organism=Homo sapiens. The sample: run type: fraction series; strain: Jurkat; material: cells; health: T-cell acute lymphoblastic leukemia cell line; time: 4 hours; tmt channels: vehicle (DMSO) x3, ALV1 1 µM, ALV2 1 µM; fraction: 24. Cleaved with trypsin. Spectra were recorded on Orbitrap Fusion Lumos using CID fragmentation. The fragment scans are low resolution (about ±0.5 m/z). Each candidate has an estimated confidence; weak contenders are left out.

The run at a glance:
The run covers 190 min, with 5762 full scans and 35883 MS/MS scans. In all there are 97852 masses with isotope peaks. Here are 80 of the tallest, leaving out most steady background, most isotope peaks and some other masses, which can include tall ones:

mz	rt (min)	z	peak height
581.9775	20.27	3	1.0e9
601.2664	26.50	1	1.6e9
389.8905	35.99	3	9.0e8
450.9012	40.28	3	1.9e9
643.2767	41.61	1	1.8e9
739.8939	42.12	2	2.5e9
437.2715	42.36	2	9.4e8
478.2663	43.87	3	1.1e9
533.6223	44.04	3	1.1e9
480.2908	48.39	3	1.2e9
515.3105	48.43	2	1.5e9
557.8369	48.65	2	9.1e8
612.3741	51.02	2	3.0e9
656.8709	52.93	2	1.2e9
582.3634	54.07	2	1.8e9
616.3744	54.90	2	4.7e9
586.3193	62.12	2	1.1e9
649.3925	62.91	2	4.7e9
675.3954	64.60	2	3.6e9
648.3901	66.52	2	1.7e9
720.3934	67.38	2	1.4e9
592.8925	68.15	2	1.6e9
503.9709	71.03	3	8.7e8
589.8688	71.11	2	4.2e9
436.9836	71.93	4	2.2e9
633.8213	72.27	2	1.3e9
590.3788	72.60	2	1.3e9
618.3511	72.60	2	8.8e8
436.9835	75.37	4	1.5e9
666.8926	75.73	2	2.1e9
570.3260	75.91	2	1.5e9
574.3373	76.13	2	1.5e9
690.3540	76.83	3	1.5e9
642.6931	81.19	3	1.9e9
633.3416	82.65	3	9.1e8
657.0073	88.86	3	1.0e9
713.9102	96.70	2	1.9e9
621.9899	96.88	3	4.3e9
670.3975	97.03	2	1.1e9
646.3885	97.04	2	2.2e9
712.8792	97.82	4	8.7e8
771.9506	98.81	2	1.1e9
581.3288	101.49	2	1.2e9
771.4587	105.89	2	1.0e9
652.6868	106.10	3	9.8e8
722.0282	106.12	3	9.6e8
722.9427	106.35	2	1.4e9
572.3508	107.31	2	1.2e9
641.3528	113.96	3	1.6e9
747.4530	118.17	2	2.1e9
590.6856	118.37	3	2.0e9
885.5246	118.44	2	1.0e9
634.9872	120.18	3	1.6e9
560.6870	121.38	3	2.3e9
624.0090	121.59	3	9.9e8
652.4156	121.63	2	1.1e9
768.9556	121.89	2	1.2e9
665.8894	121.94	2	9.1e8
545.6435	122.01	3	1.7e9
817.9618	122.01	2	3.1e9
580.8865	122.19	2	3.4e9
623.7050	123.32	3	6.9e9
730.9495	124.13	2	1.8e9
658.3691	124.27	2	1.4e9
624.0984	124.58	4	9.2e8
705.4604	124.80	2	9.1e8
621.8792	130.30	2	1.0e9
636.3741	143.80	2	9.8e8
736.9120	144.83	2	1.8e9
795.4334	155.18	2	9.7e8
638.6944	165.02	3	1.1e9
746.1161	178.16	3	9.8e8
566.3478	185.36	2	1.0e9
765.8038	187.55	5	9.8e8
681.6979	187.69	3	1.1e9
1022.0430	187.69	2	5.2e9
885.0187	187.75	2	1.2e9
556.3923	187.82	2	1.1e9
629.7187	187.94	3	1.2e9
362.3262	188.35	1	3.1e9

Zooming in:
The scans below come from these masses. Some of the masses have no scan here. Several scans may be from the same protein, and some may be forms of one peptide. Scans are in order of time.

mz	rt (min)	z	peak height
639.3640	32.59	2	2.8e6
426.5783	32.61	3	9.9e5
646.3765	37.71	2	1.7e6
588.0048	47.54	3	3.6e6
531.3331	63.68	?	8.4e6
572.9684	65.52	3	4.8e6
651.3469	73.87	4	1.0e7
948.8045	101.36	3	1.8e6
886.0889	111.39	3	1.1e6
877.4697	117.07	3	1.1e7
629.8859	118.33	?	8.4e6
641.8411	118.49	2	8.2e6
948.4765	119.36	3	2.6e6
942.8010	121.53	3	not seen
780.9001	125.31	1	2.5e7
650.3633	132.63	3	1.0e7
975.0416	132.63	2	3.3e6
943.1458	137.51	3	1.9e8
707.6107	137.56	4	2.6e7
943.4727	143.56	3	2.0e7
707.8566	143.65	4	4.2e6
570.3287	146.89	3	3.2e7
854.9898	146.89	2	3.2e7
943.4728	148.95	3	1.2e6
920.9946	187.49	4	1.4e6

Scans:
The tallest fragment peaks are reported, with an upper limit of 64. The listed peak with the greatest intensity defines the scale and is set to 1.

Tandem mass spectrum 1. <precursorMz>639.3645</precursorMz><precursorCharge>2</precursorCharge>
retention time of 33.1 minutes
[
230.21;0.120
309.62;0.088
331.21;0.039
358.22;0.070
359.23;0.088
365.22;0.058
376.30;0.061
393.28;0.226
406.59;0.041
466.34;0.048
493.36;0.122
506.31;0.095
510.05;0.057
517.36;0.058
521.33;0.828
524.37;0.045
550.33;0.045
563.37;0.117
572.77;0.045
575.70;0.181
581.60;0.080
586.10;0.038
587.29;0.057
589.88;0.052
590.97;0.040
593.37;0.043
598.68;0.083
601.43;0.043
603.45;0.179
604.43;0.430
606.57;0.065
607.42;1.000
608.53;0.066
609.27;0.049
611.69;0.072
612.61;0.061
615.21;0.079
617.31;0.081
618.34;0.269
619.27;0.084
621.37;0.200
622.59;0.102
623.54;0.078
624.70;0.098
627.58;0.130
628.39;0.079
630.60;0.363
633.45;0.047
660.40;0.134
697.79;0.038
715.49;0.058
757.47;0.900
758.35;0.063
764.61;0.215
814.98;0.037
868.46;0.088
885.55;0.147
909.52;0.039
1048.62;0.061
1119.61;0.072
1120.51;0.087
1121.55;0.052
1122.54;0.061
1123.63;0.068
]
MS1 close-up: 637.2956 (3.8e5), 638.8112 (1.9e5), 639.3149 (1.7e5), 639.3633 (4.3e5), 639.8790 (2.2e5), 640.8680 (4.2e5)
Peptide call: [+229.1629]-YQPPPPPPR (confidence 99%)
Protein: Genetic suppressor element 1 (GSE1, Q14687)
Fragment ions: 757.47 y7+ | 521.33 b2+ | 630.60 parent-H2O++ | 618.34 b3+ | 393.28 b1+ | 885.55 y8+ | 660.40 y6+ | 493.36 a2+ | 563.37 y5+ | 868.46 y8-NH3+ | 619.27 b3+ M+1 | 758.35 y7+ M+1 | 365.22 a1+ | 715.49 b4+ | 466.34 y4+ | 601.43 b3-NH3+ | 909.52 b6+

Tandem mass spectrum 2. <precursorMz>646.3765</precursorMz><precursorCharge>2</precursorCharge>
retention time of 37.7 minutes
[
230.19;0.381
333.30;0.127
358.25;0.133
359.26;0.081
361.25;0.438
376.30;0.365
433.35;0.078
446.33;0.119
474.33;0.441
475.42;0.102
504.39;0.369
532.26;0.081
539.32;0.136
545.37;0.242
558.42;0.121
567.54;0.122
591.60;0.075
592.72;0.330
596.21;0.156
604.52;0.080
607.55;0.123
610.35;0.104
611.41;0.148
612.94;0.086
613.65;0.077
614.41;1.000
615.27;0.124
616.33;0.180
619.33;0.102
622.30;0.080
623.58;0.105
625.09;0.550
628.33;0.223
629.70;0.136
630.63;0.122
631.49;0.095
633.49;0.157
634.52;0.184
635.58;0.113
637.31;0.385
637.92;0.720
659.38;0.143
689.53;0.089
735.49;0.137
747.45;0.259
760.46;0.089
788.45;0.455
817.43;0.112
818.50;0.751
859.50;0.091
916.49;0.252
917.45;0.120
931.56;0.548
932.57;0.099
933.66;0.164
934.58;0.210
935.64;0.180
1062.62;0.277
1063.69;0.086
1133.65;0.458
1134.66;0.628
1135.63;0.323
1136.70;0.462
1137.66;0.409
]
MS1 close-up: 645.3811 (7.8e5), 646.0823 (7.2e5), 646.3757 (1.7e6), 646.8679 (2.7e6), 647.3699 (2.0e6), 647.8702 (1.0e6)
Peptide call: [+229.1629]-MIANEQK[+229.1629] (confidence 99%)
Protein: Ubiquitin carboxyl-terminal hydrolase 48 (USP48, Q86UV5)
Fragment ions: 818.50 y5+ | 931.56 y6+ | 788.45 b5+ | 474.33 b2+ | 361.25 b1+ | 637.31 parent-H2O++ | 504.39 y2+ | 376.30 y1+ | 747.45 y4+ | 916.49 b6+ | 545.37 b3+ | 633.49 y3+ | 659.38 b4+ | 358.25 y1-H2O+ | 333.30 a1+ | 917.45 b6+ M+1 | 446.33 a2+ | 475.42 b2+ M+1 | 932.57 y6+ M+1 | 760.46 a5+

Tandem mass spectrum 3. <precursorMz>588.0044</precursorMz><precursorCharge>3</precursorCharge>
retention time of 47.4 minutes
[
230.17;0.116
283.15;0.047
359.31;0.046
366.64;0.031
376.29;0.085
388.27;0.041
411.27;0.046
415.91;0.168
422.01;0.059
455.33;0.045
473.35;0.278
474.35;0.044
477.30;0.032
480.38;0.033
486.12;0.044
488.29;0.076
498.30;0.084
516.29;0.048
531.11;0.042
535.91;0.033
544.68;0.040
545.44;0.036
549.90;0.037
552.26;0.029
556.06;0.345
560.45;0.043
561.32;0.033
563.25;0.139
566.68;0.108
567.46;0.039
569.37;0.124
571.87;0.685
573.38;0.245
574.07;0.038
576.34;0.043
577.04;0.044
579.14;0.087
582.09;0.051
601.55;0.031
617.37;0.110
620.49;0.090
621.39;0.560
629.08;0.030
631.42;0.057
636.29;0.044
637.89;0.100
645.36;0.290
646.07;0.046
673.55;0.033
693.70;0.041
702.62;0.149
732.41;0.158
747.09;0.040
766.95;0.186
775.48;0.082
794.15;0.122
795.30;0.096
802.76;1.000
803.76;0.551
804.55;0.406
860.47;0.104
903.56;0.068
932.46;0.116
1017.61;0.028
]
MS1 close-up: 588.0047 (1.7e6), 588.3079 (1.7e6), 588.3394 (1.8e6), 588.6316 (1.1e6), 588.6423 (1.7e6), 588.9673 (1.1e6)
Peptide call: [+229.1629]-EEEWEK[+229.1629]PK[+229.1629] (confidence 99%)
Protein: Serrate RNA effector molecule homolog (SRRT, Q9BXP5)
Fragment ions: 645.36 b6++ | 473.35 y2+ | 573.38 y5++ | 415.91 y3++ | 702.62 y7++ | 932.46 b5+ | 617.37 b3+ | 637.89 y6++ | 376.29 y1+ | 488.29 b2+ | 455.33 y2-H2O+ | 474.35 y2+ M+1 | 480.38 y4++

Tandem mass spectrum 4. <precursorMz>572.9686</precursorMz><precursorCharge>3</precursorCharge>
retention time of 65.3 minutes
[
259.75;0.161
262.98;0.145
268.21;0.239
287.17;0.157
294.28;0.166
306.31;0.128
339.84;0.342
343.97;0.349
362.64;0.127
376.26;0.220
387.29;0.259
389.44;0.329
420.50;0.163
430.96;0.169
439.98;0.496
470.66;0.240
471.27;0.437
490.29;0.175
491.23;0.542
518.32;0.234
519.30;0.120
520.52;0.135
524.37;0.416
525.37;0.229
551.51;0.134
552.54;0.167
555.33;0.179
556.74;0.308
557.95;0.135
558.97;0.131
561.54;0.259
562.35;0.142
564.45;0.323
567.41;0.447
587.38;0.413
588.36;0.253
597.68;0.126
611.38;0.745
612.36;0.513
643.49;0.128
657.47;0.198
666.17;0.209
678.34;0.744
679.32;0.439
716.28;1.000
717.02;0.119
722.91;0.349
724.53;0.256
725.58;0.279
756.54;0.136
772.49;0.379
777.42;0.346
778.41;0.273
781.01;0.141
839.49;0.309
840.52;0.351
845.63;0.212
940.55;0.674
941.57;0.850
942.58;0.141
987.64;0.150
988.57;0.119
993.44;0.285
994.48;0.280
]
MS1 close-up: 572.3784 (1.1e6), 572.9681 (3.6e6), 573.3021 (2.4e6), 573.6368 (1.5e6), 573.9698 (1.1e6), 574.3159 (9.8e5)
Peptide call: [+229.1629]-SSNC[+57.0215]VTDISHLVR (confidence 99%)
Protein: Nuclear autoantigenic sperm protein (NASP, P49321)
Fragment ions: 611.38 y5+ | 678.34 b4+ | 940.55 y8+ | 439.98 b6++ | 524.37 y4+ | 777.42 b5+ | 839.49 y7+ | 993.44 b7+ | 387.29 y3+ | 724.53 y6+ | 518.32 b3+ | 376.26 a2+ | 666.17 b10++ | 490.29 a3+ | 430.96 b6-H2O++ | 420.50 y7++ | 520.52 y9++ | 306.31 y5++

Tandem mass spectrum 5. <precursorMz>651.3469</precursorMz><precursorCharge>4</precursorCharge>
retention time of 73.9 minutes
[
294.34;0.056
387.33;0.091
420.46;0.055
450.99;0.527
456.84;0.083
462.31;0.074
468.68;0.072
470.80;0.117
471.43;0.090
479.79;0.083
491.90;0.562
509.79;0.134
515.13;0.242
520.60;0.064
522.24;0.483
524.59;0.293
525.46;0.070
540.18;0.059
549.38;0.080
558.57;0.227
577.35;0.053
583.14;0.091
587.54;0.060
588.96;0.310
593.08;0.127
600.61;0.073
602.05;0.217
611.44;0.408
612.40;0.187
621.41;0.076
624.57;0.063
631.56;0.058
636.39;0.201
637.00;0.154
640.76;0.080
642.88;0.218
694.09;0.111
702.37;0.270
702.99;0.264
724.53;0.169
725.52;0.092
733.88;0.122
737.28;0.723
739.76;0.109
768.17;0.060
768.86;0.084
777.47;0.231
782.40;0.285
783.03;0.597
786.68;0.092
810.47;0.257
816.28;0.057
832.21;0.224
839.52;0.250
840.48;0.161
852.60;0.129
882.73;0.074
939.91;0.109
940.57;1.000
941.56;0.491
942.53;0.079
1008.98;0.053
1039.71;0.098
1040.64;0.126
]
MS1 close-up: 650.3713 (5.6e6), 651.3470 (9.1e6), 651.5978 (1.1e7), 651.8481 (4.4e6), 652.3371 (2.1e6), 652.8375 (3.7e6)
Compared with scan 4, the neutral mass is about 885.47 Da heavier. Recurring here: scan 4's y3+, y5+, y6+, y7+, y7++ and y8+.
Peptide call: [+229.1629]-K[+229.1629]PTDGASSSNC[+57.0215]VTDISHLVR (confidence 99%)
Protein: Nuclear autoantigenic sperm protein (NASP, P49321)
Fragment ions: 940.57 y8+ | 450.99 b4++ | 941.56 y8+ M+1 | 611.44 y5+ | 782.40 b11++ | 702.37 b10++ | 810.47 b19+++ | 839.52 y7+ | 515.13 b6++ | 777.47 b18+++ | 558.57 b7++ | 832.21 b12++ | 602.05 b8++ | 612.40 y5+ M+1 | 724.53 y6+ | 840.48 y7+ M+1 | 739.76 b17+++ | 939.91 b14++ | 1039.71 y9+ | 725.52 y6+ M+1 | 387.33 y3+ | 600.61 y10++ | 587.54 b1+ | 294.34 b1++ | 420.46 y7++

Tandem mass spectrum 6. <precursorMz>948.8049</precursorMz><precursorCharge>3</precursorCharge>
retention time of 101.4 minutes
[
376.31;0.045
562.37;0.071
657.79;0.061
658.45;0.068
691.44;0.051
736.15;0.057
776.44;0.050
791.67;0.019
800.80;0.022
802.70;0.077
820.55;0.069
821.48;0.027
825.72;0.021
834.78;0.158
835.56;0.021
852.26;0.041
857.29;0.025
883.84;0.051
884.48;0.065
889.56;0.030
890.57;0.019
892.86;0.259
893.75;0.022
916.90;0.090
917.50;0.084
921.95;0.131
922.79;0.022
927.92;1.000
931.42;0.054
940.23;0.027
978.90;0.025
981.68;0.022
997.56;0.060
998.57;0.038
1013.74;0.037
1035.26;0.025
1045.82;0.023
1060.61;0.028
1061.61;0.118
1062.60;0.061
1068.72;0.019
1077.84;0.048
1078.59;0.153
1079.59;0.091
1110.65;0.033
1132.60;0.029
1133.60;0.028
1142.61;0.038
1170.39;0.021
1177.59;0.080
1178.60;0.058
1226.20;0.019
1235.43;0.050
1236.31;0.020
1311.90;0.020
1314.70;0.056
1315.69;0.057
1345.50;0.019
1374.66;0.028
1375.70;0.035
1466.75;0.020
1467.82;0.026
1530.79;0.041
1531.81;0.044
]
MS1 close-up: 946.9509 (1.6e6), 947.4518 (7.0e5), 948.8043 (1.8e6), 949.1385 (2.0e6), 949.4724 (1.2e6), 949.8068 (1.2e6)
Peptide call: [+229.1629]-M[+15.9949]ENGVLGN[+0.9840]ALEGVHVEEEEGEK[+229.1629] (confidence 90%)
Protein: Nuclear autoantigenic sperm protein (NASP, P49321)
Fragment ions: 892.86 y14++ | 834.78 b14++ | 1078.59 y7+ | 1061.61 b8+ | 1079.59 y7+ M+1 | 1177.59 y8+ | 562.37 y3+ | 820.55 y5+ | 1062.60 b8+ M+1 | 1178.60 y8+ M+1 | 1315.69 y9+ M+1 | 736.15 y11++ | 1314.70 y9+ | 931.42 y6-H2O+ | 691.44 y4+ | 776.44 b5+ | 376.31 y1+ | 1531.81 b13+ M+1 | 1530.79 b13+ | 889.56 b6+ | 1132.60 b9+ | 1060.61 y7-H2O+ | 1374.66 b11+ | 821.48 y5+ M+1 | 1035.26 y17++ | 890.57 b6+ M+1

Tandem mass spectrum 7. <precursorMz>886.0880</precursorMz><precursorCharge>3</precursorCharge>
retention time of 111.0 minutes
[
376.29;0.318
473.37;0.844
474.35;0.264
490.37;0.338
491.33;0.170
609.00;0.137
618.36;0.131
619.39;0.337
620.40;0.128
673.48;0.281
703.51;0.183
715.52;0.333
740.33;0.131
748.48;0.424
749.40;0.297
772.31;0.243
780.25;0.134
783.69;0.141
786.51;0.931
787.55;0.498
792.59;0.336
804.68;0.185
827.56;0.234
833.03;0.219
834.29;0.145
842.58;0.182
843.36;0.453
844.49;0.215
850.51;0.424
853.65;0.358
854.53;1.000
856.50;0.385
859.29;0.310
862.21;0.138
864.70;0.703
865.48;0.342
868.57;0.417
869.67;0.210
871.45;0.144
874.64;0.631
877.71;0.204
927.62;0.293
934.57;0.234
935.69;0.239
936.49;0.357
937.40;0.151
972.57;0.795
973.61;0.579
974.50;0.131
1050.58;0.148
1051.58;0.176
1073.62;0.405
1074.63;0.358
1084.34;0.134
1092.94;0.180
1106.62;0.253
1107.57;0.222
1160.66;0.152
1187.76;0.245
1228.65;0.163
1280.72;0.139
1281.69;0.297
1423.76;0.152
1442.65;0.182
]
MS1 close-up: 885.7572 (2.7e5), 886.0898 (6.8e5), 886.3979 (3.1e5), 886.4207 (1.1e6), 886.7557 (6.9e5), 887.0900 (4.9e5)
Peptide call: [+229.1629]-DNLTLWTSDM[+15.9949]QGDGEEQN[+0.9840]K[+229.1629] (confidence 55%) / [+229.1629]-DNLTLWTSDM[+15.9949]QGDGEEQ[+0.9840]NK[+229.1629] (confidence 45%)
Protein: 14-3-3 protein epsilon (YWHAE, P62258)
Fragment ions, assuming the first: 786.51 b5+ | 473.37 y2-H2O+ | 972.57 b6+ | 973.61 b6+ M+1 | 787.55 b5+ M+1 | 843.36 y13++ | 748.48 y4+ | 1073.62 b7+ | 619.39 y3+ | 792.59 y12++ | 376.29 y1+ | 673.48 b4+ | 1106.62 y8+ | 934.57 y6+ | 1107.57 y8+ M+1 | 804.68 b12++ | 491.33 y2+ | 1160.66 b8+ | 862.21 b13++ | 609.00 y9-H2O++ | 620.40 y3+ M+1

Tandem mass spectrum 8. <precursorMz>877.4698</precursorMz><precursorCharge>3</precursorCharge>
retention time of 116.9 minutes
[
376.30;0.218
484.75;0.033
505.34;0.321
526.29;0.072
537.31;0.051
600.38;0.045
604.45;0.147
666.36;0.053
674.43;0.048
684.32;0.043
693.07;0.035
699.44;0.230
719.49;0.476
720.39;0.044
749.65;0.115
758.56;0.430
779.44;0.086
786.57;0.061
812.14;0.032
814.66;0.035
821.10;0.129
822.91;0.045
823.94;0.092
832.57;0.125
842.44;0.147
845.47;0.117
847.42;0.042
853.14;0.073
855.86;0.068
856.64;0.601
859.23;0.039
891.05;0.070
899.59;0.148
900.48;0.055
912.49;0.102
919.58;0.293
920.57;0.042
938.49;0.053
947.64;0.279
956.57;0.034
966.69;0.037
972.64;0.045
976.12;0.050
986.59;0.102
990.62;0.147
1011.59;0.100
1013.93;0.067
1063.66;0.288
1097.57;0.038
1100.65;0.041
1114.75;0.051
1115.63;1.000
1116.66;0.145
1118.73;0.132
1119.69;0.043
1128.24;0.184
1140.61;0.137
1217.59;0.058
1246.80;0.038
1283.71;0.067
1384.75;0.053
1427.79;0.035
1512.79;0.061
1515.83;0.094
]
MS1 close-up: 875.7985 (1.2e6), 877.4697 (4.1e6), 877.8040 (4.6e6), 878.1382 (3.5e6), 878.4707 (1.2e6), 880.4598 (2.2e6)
Peptide call: [+229.1629]-DSPAVSLSEPATQQASLDVEK[+229.1629] (confidence 99%)
Protein: Genetic suppressor element 1 (GSE1, Q14687)
Fragment ions: 1115.63 b9+ | 856.64 b15++ | 719.49 y4+ | 758.56 y12++ | 505.34 y2+ | 919.58 y6+ | 1063.66 b19++ | 947.64 b17-H2O++ | 699.44 b5+ | 376.30 y1+ | 1128.24 b20++ | 899.59 b7+ | 604.45 y3+ | 990.62 y7+ | 1116.66 b9+ M+1 | 1118.73 y8+ | 821.10 b14++ | 832.57 y5+ | 749.65 y12-H2O++ | 986.59 b8+ | 1515.83 y12+ | 891.05 b16-H2O++ | 1283.71 b11+ | 1512.79 b13+ | 786.57 b6+ | 900.48 b7+ M+1 | 1384.75 b12+ | 674.43 y10++ | 822.91 y13++ | 600.38 b4+ | 972.64 y7-H2O+ | 720.39 y4+ M+1 | 1119.69 y8+ M+1 | 920.57 y6+ M+1 | 1097.57 b9-H2O+ | 1246.80 y9+ | 966.69 y16++ | 693.07 b12++ | 956.57 b17++ | 812.14 b14-H2O++

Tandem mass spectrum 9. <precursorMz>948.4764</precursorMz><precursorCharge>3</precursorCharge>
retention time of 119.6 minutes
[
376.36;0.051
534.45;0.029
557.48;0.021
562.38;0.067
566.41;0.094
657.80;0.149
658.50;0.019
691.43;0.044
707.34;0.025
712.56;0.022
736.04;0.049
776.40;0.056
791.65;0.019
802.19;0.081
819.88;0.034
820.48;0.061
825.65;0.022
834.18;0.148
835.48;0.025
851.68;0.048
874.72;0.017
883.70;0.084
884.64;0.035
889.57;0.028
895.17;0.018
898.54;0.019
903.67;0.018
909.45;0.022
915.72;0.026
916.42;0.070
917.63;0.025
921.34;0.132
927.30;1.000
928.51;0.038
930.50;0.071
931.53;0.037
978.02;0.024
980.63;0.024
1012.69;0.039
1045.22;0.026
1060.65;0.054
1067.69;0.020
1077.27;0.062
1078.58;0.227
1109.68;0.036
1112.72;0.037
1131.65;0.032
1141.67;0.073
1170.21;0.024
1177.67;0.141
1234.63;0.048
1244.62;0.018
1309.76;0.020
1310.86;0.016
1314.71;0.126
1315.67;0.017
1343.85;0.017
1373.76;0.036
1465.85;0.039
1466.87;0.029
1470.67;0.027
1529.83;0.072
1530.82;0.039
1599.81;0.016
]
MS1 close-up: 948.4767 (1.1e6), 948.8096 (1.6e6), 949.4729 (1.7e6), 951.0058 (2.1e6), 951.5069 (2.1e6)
Against scan 6, the neutral mass is about 0.99 Da lighter. The peaks in common include that scan's y1+, y3+, y4+, y5+, y7+, y8+, y9+ and y11++.
Peptide call: [+229.1629]-M[+15.9949]ENGVLGNALEGVHVEEEEGEK[+229.1629] (confidence 99%)
Protein: Nuclear autoantigenic sperm protein (NASP, P49321)
Fragment ions: 1078.58 y7+ | 657.80 y9++ | 834.18 b14++ | 1177.67 y8+ | 1314.71 y9+ | 566.41 b9++ | 883.70 b15++ | 1141.67 b19++ | 1529.83 b13+ | 562.38 y3+ | 1077.27 b18++ | 820.48 y5+ | 776.40 b5+ | 376.36 y1+ | 736.04 y11++ | 691.43 y4+ | 1012.69 b17++ | 1530.82 b13+ M+1 | 1112.72 y19++ | 1373.76 b11+ | 1131.65 b9+ | 889.57 b6+ | 1470.67 y11+ | 978.02 y16++ | 1315.67 y9+ M+1 | 1599.81 y12+

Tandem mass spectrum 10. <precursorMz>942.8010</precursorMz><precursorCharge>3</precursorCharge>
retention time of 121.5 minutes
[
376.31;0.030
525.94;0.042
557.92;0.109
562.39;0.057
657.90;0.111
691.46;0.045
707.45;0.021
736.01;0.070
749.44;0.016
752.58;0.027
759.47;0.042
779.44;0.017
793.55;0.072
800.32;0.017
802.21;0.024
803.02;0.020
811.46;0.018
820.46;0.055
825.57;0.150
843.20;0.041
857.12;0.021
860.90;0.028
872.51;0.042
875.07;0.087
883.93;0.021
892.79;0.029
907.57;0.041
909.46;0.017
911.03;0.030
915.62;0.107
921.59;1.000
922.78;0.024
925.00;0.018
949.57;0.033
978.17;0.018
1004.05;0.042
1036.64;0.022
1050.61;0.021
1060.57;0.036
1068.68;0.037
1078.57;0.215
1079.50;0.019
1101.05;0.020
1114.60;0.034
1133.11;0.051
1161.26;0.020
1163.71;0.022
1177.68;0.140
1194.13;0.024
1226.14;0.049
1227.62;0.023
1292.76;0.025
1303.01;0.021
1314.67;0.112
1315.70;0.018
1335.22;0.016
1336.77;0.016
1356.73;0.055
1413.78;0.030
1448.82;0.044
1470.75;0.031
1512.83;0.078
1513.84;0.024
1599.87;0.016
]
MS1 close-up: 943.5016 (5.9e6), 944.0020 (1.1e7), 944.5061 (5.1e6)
Against scan 9, the neutral mass is about 17.03 Da lighter. Recurring here: scan 9's y5+, y7+, y8+, y9+, y9++, y11+, y11++ and y12+. Moved by the same mass, divided by the ion's charge: scan 9's b5+ to 759.47, b6+ to 872.51, b9+ to 1114.60, b9++ to 557.92, b11+ to 1356.73.
Peptide call: [+229.1629]-M[+15.9949]EN[-17.0265]GVLGNALEGVHVEEEEGEK[+229.1629] (confidence 70%)
Protein: Nuclear autoantigenic sperm protein (NASP, P49321), if the peptide is right
Fragment ions: 1078.57 y7+ | 825.57 b14++ | 1177.68 y8+ | 1314.67 y9+ | 657.90 y9++ | 557.92 b9++ | 875.07 b15++ | 1512.83 b13+ | 736.01 y11++ | 562.39 y3+ | 820.46 y5+ | 1356.73 b11+ | 1133.11 b19++ | 691.46 y4+ | 759.47 b5+ | 872.51 b6+ | 1004.05 b17++ | 1068.68 b18++ | 1060.57 y7-H2O+ | 1114.60 b9+ | 1470.75 y11+ | 376.31 y1+ | 1513.84 b13+ M+1 | 1227.62 b10+ | 857.12 y13++ | 1161.26 y20++ | 1079.50 y7+ M+1 | 1315.70 y9+ M+1 | 1599.87 y12+

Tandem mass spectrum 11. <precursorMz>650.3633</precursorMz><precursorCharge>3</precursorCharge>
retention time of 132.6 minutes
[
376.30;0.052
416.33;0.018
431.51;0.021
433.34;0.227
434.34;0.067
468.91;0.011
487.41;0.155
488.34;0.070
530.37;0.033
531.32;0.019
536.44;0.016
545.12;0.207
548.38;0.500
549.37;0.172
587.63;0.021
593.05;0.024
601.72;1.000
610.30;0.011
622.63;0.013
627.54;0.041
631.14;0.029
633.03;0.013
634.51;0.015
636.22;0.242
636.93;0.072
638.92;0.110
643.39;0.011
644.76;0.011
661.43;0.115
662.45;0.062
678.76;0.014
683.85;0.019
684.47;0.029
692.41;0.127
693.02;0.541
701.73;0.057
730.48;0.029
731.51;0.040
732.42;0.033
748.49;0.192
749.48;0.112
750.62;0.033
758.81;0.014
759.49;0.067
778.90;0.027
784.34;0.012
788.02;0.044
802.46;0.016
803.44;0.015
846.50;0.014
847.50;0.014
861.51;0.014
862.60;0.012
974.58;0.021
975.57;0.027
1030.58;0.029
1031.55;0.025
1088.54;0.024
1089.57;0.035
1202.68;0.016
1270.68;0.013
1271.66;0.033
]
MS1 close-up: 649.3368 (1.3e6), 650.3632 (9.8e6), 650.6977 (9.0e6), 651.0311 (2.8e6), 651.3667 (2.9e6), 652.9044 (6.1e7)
Peptide call: [+229.1629]-SVAPFDQNLSIDGK[+229.1629] (confidence 99%)
Protein: Ubiquitin carboxyl-terminal hydrolase 48 (USP48, Q86UV5)
Fragment ions: 601.72 b9++ | 548.38 y3+ | 636.22 b10-H2O++ | 433.34 y2+ | 545.12 b8++ | 748.49 y5+ | 549.37 y3+ M+1 | 487.41 b3+ | 692.41 b11-H2O++ | 661.43 y4+ | 749.48 y5+ M+1 | 434.34 y2+ M+1 | 662.45 y4+ M+1 | 376.30 y1+ | 731.51 b5+ | 1271.66 b10-NH3+ | 530.37 y3-H2O+ | 730.48 y5-H2O+ | 975.57 y7+ | 1088.54 b8+ | 431.51 y6++ | 974.58 b7+

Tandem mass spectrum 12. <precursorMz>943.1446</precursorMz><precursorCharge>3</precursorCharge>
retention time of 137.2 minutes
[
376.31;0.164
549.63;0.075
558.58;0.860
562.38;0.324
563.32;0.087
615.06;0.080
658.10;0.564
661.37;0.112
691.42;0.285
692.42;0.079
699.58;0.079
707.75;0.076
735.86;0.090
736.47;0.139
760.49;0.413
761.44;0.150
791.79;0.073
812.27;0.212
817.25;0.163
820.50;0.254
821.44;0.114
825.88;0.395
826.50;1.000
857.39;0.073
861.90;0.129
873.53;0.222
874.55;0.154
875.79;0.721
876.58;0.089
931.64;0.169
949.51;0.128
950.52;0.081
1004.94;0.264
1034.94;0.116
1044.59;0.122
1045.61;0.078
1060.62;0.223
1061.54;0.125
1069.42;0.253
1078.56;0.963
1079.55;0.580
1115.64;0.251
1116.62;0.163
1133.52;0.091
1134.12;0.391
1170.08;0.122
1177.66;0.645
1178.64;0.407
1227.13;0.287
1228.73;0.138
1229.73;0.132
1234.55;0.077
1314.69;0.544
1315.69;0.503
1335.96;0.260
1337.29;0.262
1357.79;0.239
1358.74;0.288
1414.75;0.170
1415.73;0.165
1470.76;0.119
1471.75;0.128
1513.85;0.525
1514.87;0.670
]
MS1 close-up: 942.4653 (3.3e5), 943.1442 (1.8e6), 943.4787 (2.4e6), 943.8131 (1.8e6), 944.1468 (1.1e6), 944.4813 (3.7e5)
Against scan 9, this peptide measures about 16.00 Da lighter. Shared peaks include scan 9's y4+, y5+, y7+, y8+, y9+, y9++, y11+ and y11++. Moved by the same mass, divided by the ion's charge: that scan's b5+ to 760.49, b6+ to 873.53, b9+ to 1115.64, b9++ to 558.58, b11+ to 1357.79.
Peptide call: [+229.1629]-MENGVLGNALEGVHVEEEEGEK[+229.1629] (confidence 99%)
Protein: Nuclear autoantigenic sperm protein (NASP, P49321)
Fragment ions: 1078.56 y7+ | 558.58 b9++ | 875.79 b15++ | 1177.66 y8+ | 1079.55 y7+ M+1 | 658.10 y9++ | 1314.69 y9+ | 1513.85 b13+ | 1315.69 y9+ M+1 | 760.49 b5+ | 1178.64 y8+ M+1 | 825.88 b14++ | 562.38 y3+ | 691.42 y4+ | 1004.94 b17++ | 820.50 y5+ | 1069.42 b18++ | 1115.64 b9+ | 1357.79 b11+ | 873.53 b6+ | 1414.75 b12+ | 1415.73 b12+ M+1 | 376.31 y1+ | 1116.62 b9+ M+1 | 874.55 b6+ M+1 | 761.44 b5+ M+1 | 1228.73 b10+ | 1229.73 b10+ M+1 | 949.51 y6+ | 1471.75 y11+ M+1 | 1170.08 y20++ | 1044.59 b8+ | 1470.76 y11+ | 1034.94 y17++ | 821.44 y5+ M+1 | 661.37 b4+ | 1133.52 b19++ | 735.86 y11++ | 563.32 y3+ M+1 | 950.52 y6+ M+1 | 615.06 b10++ | 692.42 y4+ M+1 | 1045.61 b8+ M+1 | 1234.55 y21++ | 857.39 y13++

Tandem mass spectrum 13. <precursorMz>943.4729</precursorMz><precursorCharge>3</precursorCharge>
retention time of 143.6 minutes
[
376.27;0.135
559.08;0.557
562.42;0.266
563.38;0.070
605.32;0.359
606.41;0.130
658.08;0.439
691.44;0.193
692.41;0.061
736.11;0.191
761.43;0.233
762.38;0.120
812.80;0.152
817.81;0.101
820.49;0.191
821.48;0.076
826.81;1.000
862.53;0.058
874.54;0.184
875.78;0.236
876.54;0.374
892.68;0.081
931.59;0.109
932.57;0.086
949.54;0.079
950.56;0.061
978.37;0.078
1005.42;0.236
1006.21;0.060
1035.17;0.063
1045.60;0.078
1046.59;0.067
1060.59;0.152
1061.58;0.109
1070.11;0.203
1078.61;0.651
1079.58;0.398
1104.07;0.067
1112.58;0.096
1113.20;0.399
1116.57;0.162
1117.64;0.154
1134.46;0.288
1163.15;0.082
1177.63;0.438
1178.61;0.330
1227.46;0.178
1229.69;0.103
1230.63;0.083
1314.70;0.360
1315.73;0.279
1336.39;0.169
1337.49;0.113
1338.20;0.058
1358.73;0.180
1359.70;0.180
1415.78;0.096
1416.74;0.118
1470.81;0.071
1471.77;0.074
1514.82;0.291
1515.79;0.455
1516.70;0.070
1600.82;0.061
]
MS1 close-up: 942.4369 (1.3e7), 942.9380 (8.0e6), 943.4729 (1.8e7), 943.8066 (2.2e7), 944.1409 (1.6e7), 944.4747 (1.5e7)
Relative to scan 12, this peptide measures about 0.98 Da heavier. The peaks in common include that scan's y4+, y5+, y7+, y8+, y9+, y9++, y11+ and y11++.
Peptide call: [+229.1629]-MEN[+0.9840]GVLGNALEGVHVEEEEGEK[+229.1629] (confidence 95%)
Protein: Nuclear autoantigenic sperm protein (NASP, P49321)
Fragment ions: 826.81 b14++ | 1078.61 y7+ | 559.08 b9++ | 658.08 y9++ | 1177.63 y8+ | 1079.58 y7+ M+1 | 1314.70 y9+ | 605.32 b3+ | 1178.61 y8+ M+1 | 1514.82 b13+ | 1134.46 b19++ | 1315.73 y9+ M+1 | 562.42 y3+ | 1005.42 b17++ | 761.43 b5+ | 691.44 y4+ | 820.49 y5+ | 736.11 y11++ | 874.54 b6+ | 1358.73 b11+ | 1359.70 b11+ M+1 | 1227.46 b21++ | 1116.57 b9+ | 1060.59 y7-H2O+ or b18-H2O++ | 376.27 y1+ | 606.41 b3+ M+1 | 762.38 b5+ M+1 | 1229.69 b10+ | 1415.78 b12+ | 1112.58 y19++ | 1230.63 b10+ M+1 | 892.68 y14++ | 1045.60 b8+ | 978.37 y16++ | 821.48 y5+ M+1 | 1471.77 y11+ M+1 | 1470.81 y11+ | 563.38 y3+ M+1 | 692.41 y4+ M+1

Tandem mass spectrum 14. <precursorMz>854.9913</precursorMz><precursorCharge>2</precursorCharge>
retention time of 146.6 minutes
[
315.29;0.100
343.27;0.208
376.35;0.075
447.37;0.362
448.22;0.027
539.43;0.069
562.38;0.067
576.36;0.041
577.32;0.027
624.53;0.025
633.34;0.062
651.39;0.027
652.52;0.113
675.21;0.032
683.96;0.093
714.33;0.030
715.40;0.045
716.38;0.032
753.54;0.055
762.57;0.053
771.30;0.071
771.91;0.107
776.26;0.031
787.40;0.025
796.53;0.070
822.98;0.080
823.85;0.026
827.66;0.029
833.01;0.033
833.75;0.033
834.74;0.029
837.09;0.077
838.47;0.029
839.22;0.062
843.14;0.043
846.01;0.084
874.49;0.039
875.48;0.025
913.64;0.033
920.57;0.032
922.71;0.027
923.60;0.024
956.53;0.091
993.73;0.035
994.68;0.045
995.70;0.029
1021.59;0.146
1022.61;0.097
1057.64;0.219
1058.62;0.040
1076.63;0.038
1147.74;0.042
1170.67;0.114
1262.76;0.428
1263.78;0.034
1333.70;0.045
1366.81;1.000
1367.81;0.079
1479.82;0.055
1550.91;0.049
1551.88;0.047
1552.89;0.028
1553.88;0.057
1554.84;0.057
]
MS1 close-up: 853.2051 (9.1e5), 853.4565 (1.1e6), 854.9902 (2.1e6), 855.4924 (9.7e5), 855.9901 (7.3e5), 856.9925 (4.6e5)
Peptide call: [+229.1629]-LPVITC[+57.0215]YADAK[+229.1629] (confidence 99%)
Protein: Protein RRP5 homolog (PDCD11, Q14690)
Fragment ions: 1366.81 y10+ | 1262.76 b9+ | 447.37 y2+ | 1057.64 y7+ | 343.27 b1+ | 1170.67 y8+ | 652.52 b4+ | 315.29 a1+ | 683.96 y10++ | 956.53 y6+ | 846.01 parent-H2O++ | 1367.81 y10+ M+1 | 376.35 y1+ | 796.53 y5+ | 539.43 b3+ | 562.38 y3+ | 633.34 y4+ | 753.54 b5+ | 1333.70 b10+ | 1147.74 b8+ | 1076.63 b7+ | 1263.78 b9+ M+1 | 913.64 b6+ | 448.22 y2+ M+1 | 624.53 a4+

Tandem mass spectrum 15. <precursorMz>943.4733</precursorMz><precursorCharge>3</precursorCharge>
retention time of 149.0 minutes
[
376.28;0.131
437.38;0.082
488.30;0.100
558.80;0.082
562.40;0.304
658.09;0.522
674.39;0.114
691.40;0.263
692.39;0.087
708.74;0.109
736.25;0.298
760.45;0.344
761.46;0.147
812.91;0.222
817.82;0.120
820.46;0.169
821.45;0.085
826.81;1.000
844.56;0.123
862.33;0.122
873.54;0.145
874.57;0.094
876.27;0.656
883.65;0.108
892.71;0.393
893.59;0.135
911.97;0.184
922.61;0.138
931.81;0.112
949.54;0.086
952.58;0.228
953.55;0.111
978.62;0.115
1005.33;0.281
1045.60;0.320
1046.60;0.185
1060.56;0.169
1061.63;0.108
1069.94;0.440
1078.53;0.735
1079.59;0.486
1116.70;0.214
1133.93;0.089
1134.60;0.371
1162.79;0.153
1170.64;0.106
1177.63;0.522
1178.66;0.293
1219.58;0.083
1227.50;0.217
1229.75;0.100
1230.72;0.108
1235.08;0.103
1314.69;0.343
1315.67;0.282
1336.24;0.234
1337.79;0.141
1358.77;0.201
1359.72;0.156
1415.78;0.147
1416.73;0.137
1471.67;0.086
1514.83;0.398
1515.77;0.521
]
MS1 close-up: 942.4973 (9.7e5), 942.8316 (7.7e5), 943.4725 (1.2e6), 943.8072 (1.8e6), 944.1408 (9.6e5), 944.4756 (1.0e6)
The same precursor as scan 13, but 5 min later. A modification may sit on another residue here, which would move the fragments between the two sites. Shared peaks include scan 13's y5+, y7+, y8+, y9+, y9++, y11++, y14++ and y16++.
Peptide call: [+229.1629]-MENGVLGN[+0.9840]ALEGVHVEEEEGEK[+229.1629] (confidence 80%) / [+229.1629]-MEN[+0.9840]GVLGNALEGVHVEEEEGEK[+229.1629] (confidence 20%)
Protein: Nuclear autoantigenic sperm protein (NASP, P49321)
Fragment ions, assuming the first: 826.81 b14++ | 1078.53 y7+ | 876.27 b15++ | 658.09 y9++ | 1177.63 y8+ | 1079.59 y7+ M+1 | 1069.94 b18++ | 1514.83 b13+ | 892.71 y14++ | 760.45 b5+ | 1314.69 y9+ | 1045.60 b8+ | 562.40 y3+ | 736.25 y11++ | 1178.66 y8+ M+1 | 1315.67 y9+ M+1 | 1005.33 b17++ | 691.40 y4+ | 1116.70 b9+ | 1358.77 b11+ | 1046.60 b8+ M+1 | 1060.56 y7-H2O+ or b18-H2O++ | 820.46 y5+ | 1359.72 b11+ M+1 | 1162.79 b20++ | 761.46 b5+ M+1 | 1415.78 b12+ | 873.54 b6+ | 1416.73 b12+ M+1 | 376.28 y1+ | 978.62 y16++ | 674.39 y4-NH3+ | 708.74 b12++ | 883.65 y14-H2O++ | 1235.08 y21++ | 488.30 y2-NH3+ | 1229.75 b10+ | 874.57 b6+ M+1 | 692.39 y4+ M+1 | 949.54 y6+ | 821.45 y5+ M+1

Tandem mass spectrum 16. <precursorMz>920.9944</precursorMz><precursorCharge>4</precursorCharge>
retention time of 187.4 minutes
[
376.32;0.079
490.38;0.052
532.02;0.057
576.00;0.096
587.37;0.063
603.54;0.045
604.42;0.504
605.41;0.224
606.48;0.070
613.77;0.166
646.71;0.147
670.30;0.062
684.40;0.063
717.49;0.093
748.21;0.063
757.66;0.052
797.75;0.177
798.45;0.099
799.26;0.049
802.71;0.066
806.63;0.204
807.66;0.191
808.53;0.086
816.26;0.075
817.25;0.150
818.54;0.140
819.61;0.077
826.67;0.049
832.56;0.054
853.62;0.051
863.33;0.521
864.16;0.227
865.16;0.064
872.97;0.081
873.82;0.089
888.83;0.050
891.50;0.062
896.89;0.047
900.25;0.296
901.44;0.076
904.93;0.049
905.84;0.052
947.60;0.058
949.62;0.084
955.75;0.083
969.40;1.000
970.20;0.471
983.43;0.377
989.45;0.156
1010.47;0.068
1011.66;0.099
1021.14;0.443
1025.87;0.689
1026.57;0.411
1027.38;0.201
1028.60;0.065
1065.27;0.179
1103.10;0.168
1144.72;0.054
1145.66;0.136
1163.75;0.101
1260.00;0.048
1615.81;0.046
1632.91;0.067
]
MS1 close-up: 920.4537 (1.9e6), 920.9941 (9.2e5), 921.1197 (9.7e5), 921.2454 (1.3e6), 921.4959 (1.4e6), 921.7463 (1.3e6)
Peptide call: [+229.1629]-HYASHTGGAVGASSVLLVLPEELDTETINNK[+229.1629] (confidence 99%)
Protein: Serine beta-lactamase-like protein LACTB, mitochondrial (LACTB, P83111)
Fragment ions: 969.40 b18++ | 1025.87 b19++ | 863.33 b16++ | 604.42 y3+ | 1026.57 b28+++ or y16-H2O++ | 983.43 b7+ | 605.41 y3+ M+1 | 806.63 b15++ | 1065.27 b20-H2O++ | 613.77 b17+++ | 646.71 b18+++ | 818.54 y5+ | 1145.66 y8-H2O+ | 1163.75 y8+ | 576.00 b16+++ | 717.49 y4+ | 872.97 y13++ | 376.32 y1+ | 819.61 y5+ M+1 | 587.37 y3-NH3+ | 947.60 y6+ | 490.38 y2+ | 1260.00 b23++

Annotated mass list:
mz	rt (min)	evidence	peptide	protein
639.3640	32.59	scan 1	[+229.1629]-YQPPPPPPR	GSE1
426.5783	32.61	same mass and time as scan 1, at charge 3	[+229.1629]-YQPPPPPPR	GSE1
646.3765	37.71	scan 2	[+229.1629]-MIANEQK[+229.1629]	USP48
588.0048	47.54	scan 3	[+229.1629]-EEEWEK[+229.1629]PK[+229.1629]	SRRT
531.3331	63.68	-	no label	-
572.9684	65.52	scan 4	[+229.1629]-SSNC[+57.0215]VTDISHLVR	NASP
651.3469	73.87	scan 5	[+229.1629]-K[+229.1629]PTDGASSSNC[+57.0215]VTDISHLVR	NASP
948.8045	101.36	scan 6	[+229.1629]-M[+15.9949]ENGVLGN[+0.9840]ALEGVHVEEEEGEK[+229.1629]	NASP
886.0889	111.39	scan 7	[+229.1629]-DNLTLWTSDM[+15.9949]QGDGEEQN[+0.9840]K[+229.1629] (site uncertain)	YWHAE
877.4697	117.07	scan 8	[+229.1629]-DSPAVSLSEPATQQASLDVEK[+229.1629]	GSE1
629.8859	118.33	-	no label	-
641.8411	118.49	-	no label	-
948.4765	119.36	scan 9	[+229.1629]-M[+15.9949]ENGVLGNALEGVHVEEEEGEK[+229.1629]	NASP
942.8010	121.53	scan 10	[+229.1629]-M[+15.9949]EN[-17.0265]GVLGNALEGVHVEEEEGEK[+229.1629] (uncertain)	NASP, if the peptide is right
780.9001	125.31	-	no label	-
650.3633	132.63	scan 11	[+229.1629]-SVAPFDQNLSIDGK[+229.1629]	USP48
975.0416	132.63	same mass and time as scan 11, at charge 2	[+229.1629]-SVAPFDQNLSIDGK[+229.1629]	USP48
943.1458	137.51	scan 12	[+229.1629]-MENGVLGNALEGVHVEEEEGEK[+229.1629]	NASP
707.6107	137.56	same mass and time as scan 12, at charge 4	[+229.1629]-MENGVLGNALEGVHVEEEEGEK[+229.1629]	NASP
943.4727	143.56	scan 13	[+229.1629]-MEN[+0.9840]GVLGNALEGVHVEEEEGEK[+229.1629]	NASP
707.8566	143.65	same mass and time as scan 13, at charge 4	[+229.1629]-MEN[+0.9840]GVLGNALEGVHVEEEEGEK[+229.1629]	NASP
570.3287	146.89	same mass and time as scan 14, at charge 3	[+229.1629]-LPVITC[+57.0215]YADAK[+229.1629]	PDCD11
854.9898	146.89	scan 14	[+229.1629]-LPVITC[+57.0215]YADAK[+229.1629]	PDCD11
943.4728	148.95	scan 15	[+229.1629]-MENGVLGN[+0.9840]ALEGVHVEEEEGEK[+229.1629] (site uncertain)	NASP
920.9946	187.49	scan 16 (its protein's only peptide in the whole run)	[+229.1629]-HYASHTGGAVGASSVLLVLPEELDTETINNK[+229.1629]	LACTB (rests on one peptide)

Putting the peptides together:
- Scans 1 and 8: 2 peptides of Genetic suppressor element 1 (GSE1, Q14687). These scans cover residues 649-657 and 912-932 of its 1217 residues.
- Scans 2 and 11: 2 peptides of Ubiquitin carboxyl-terminal hydrolase 48 (USP48, Q86UV5). These scans cover residues 711-717 and 967-980 of its 1035 residues.
- Scans 4, 5, 6, 9, 12, 13 and 15: 3 peptides of Nuclear autoantigenic sperm protein (NASP, P49321). These scans cover residues 101-122 and 698-717 of its 788 residues. Scan 10 may belong here too.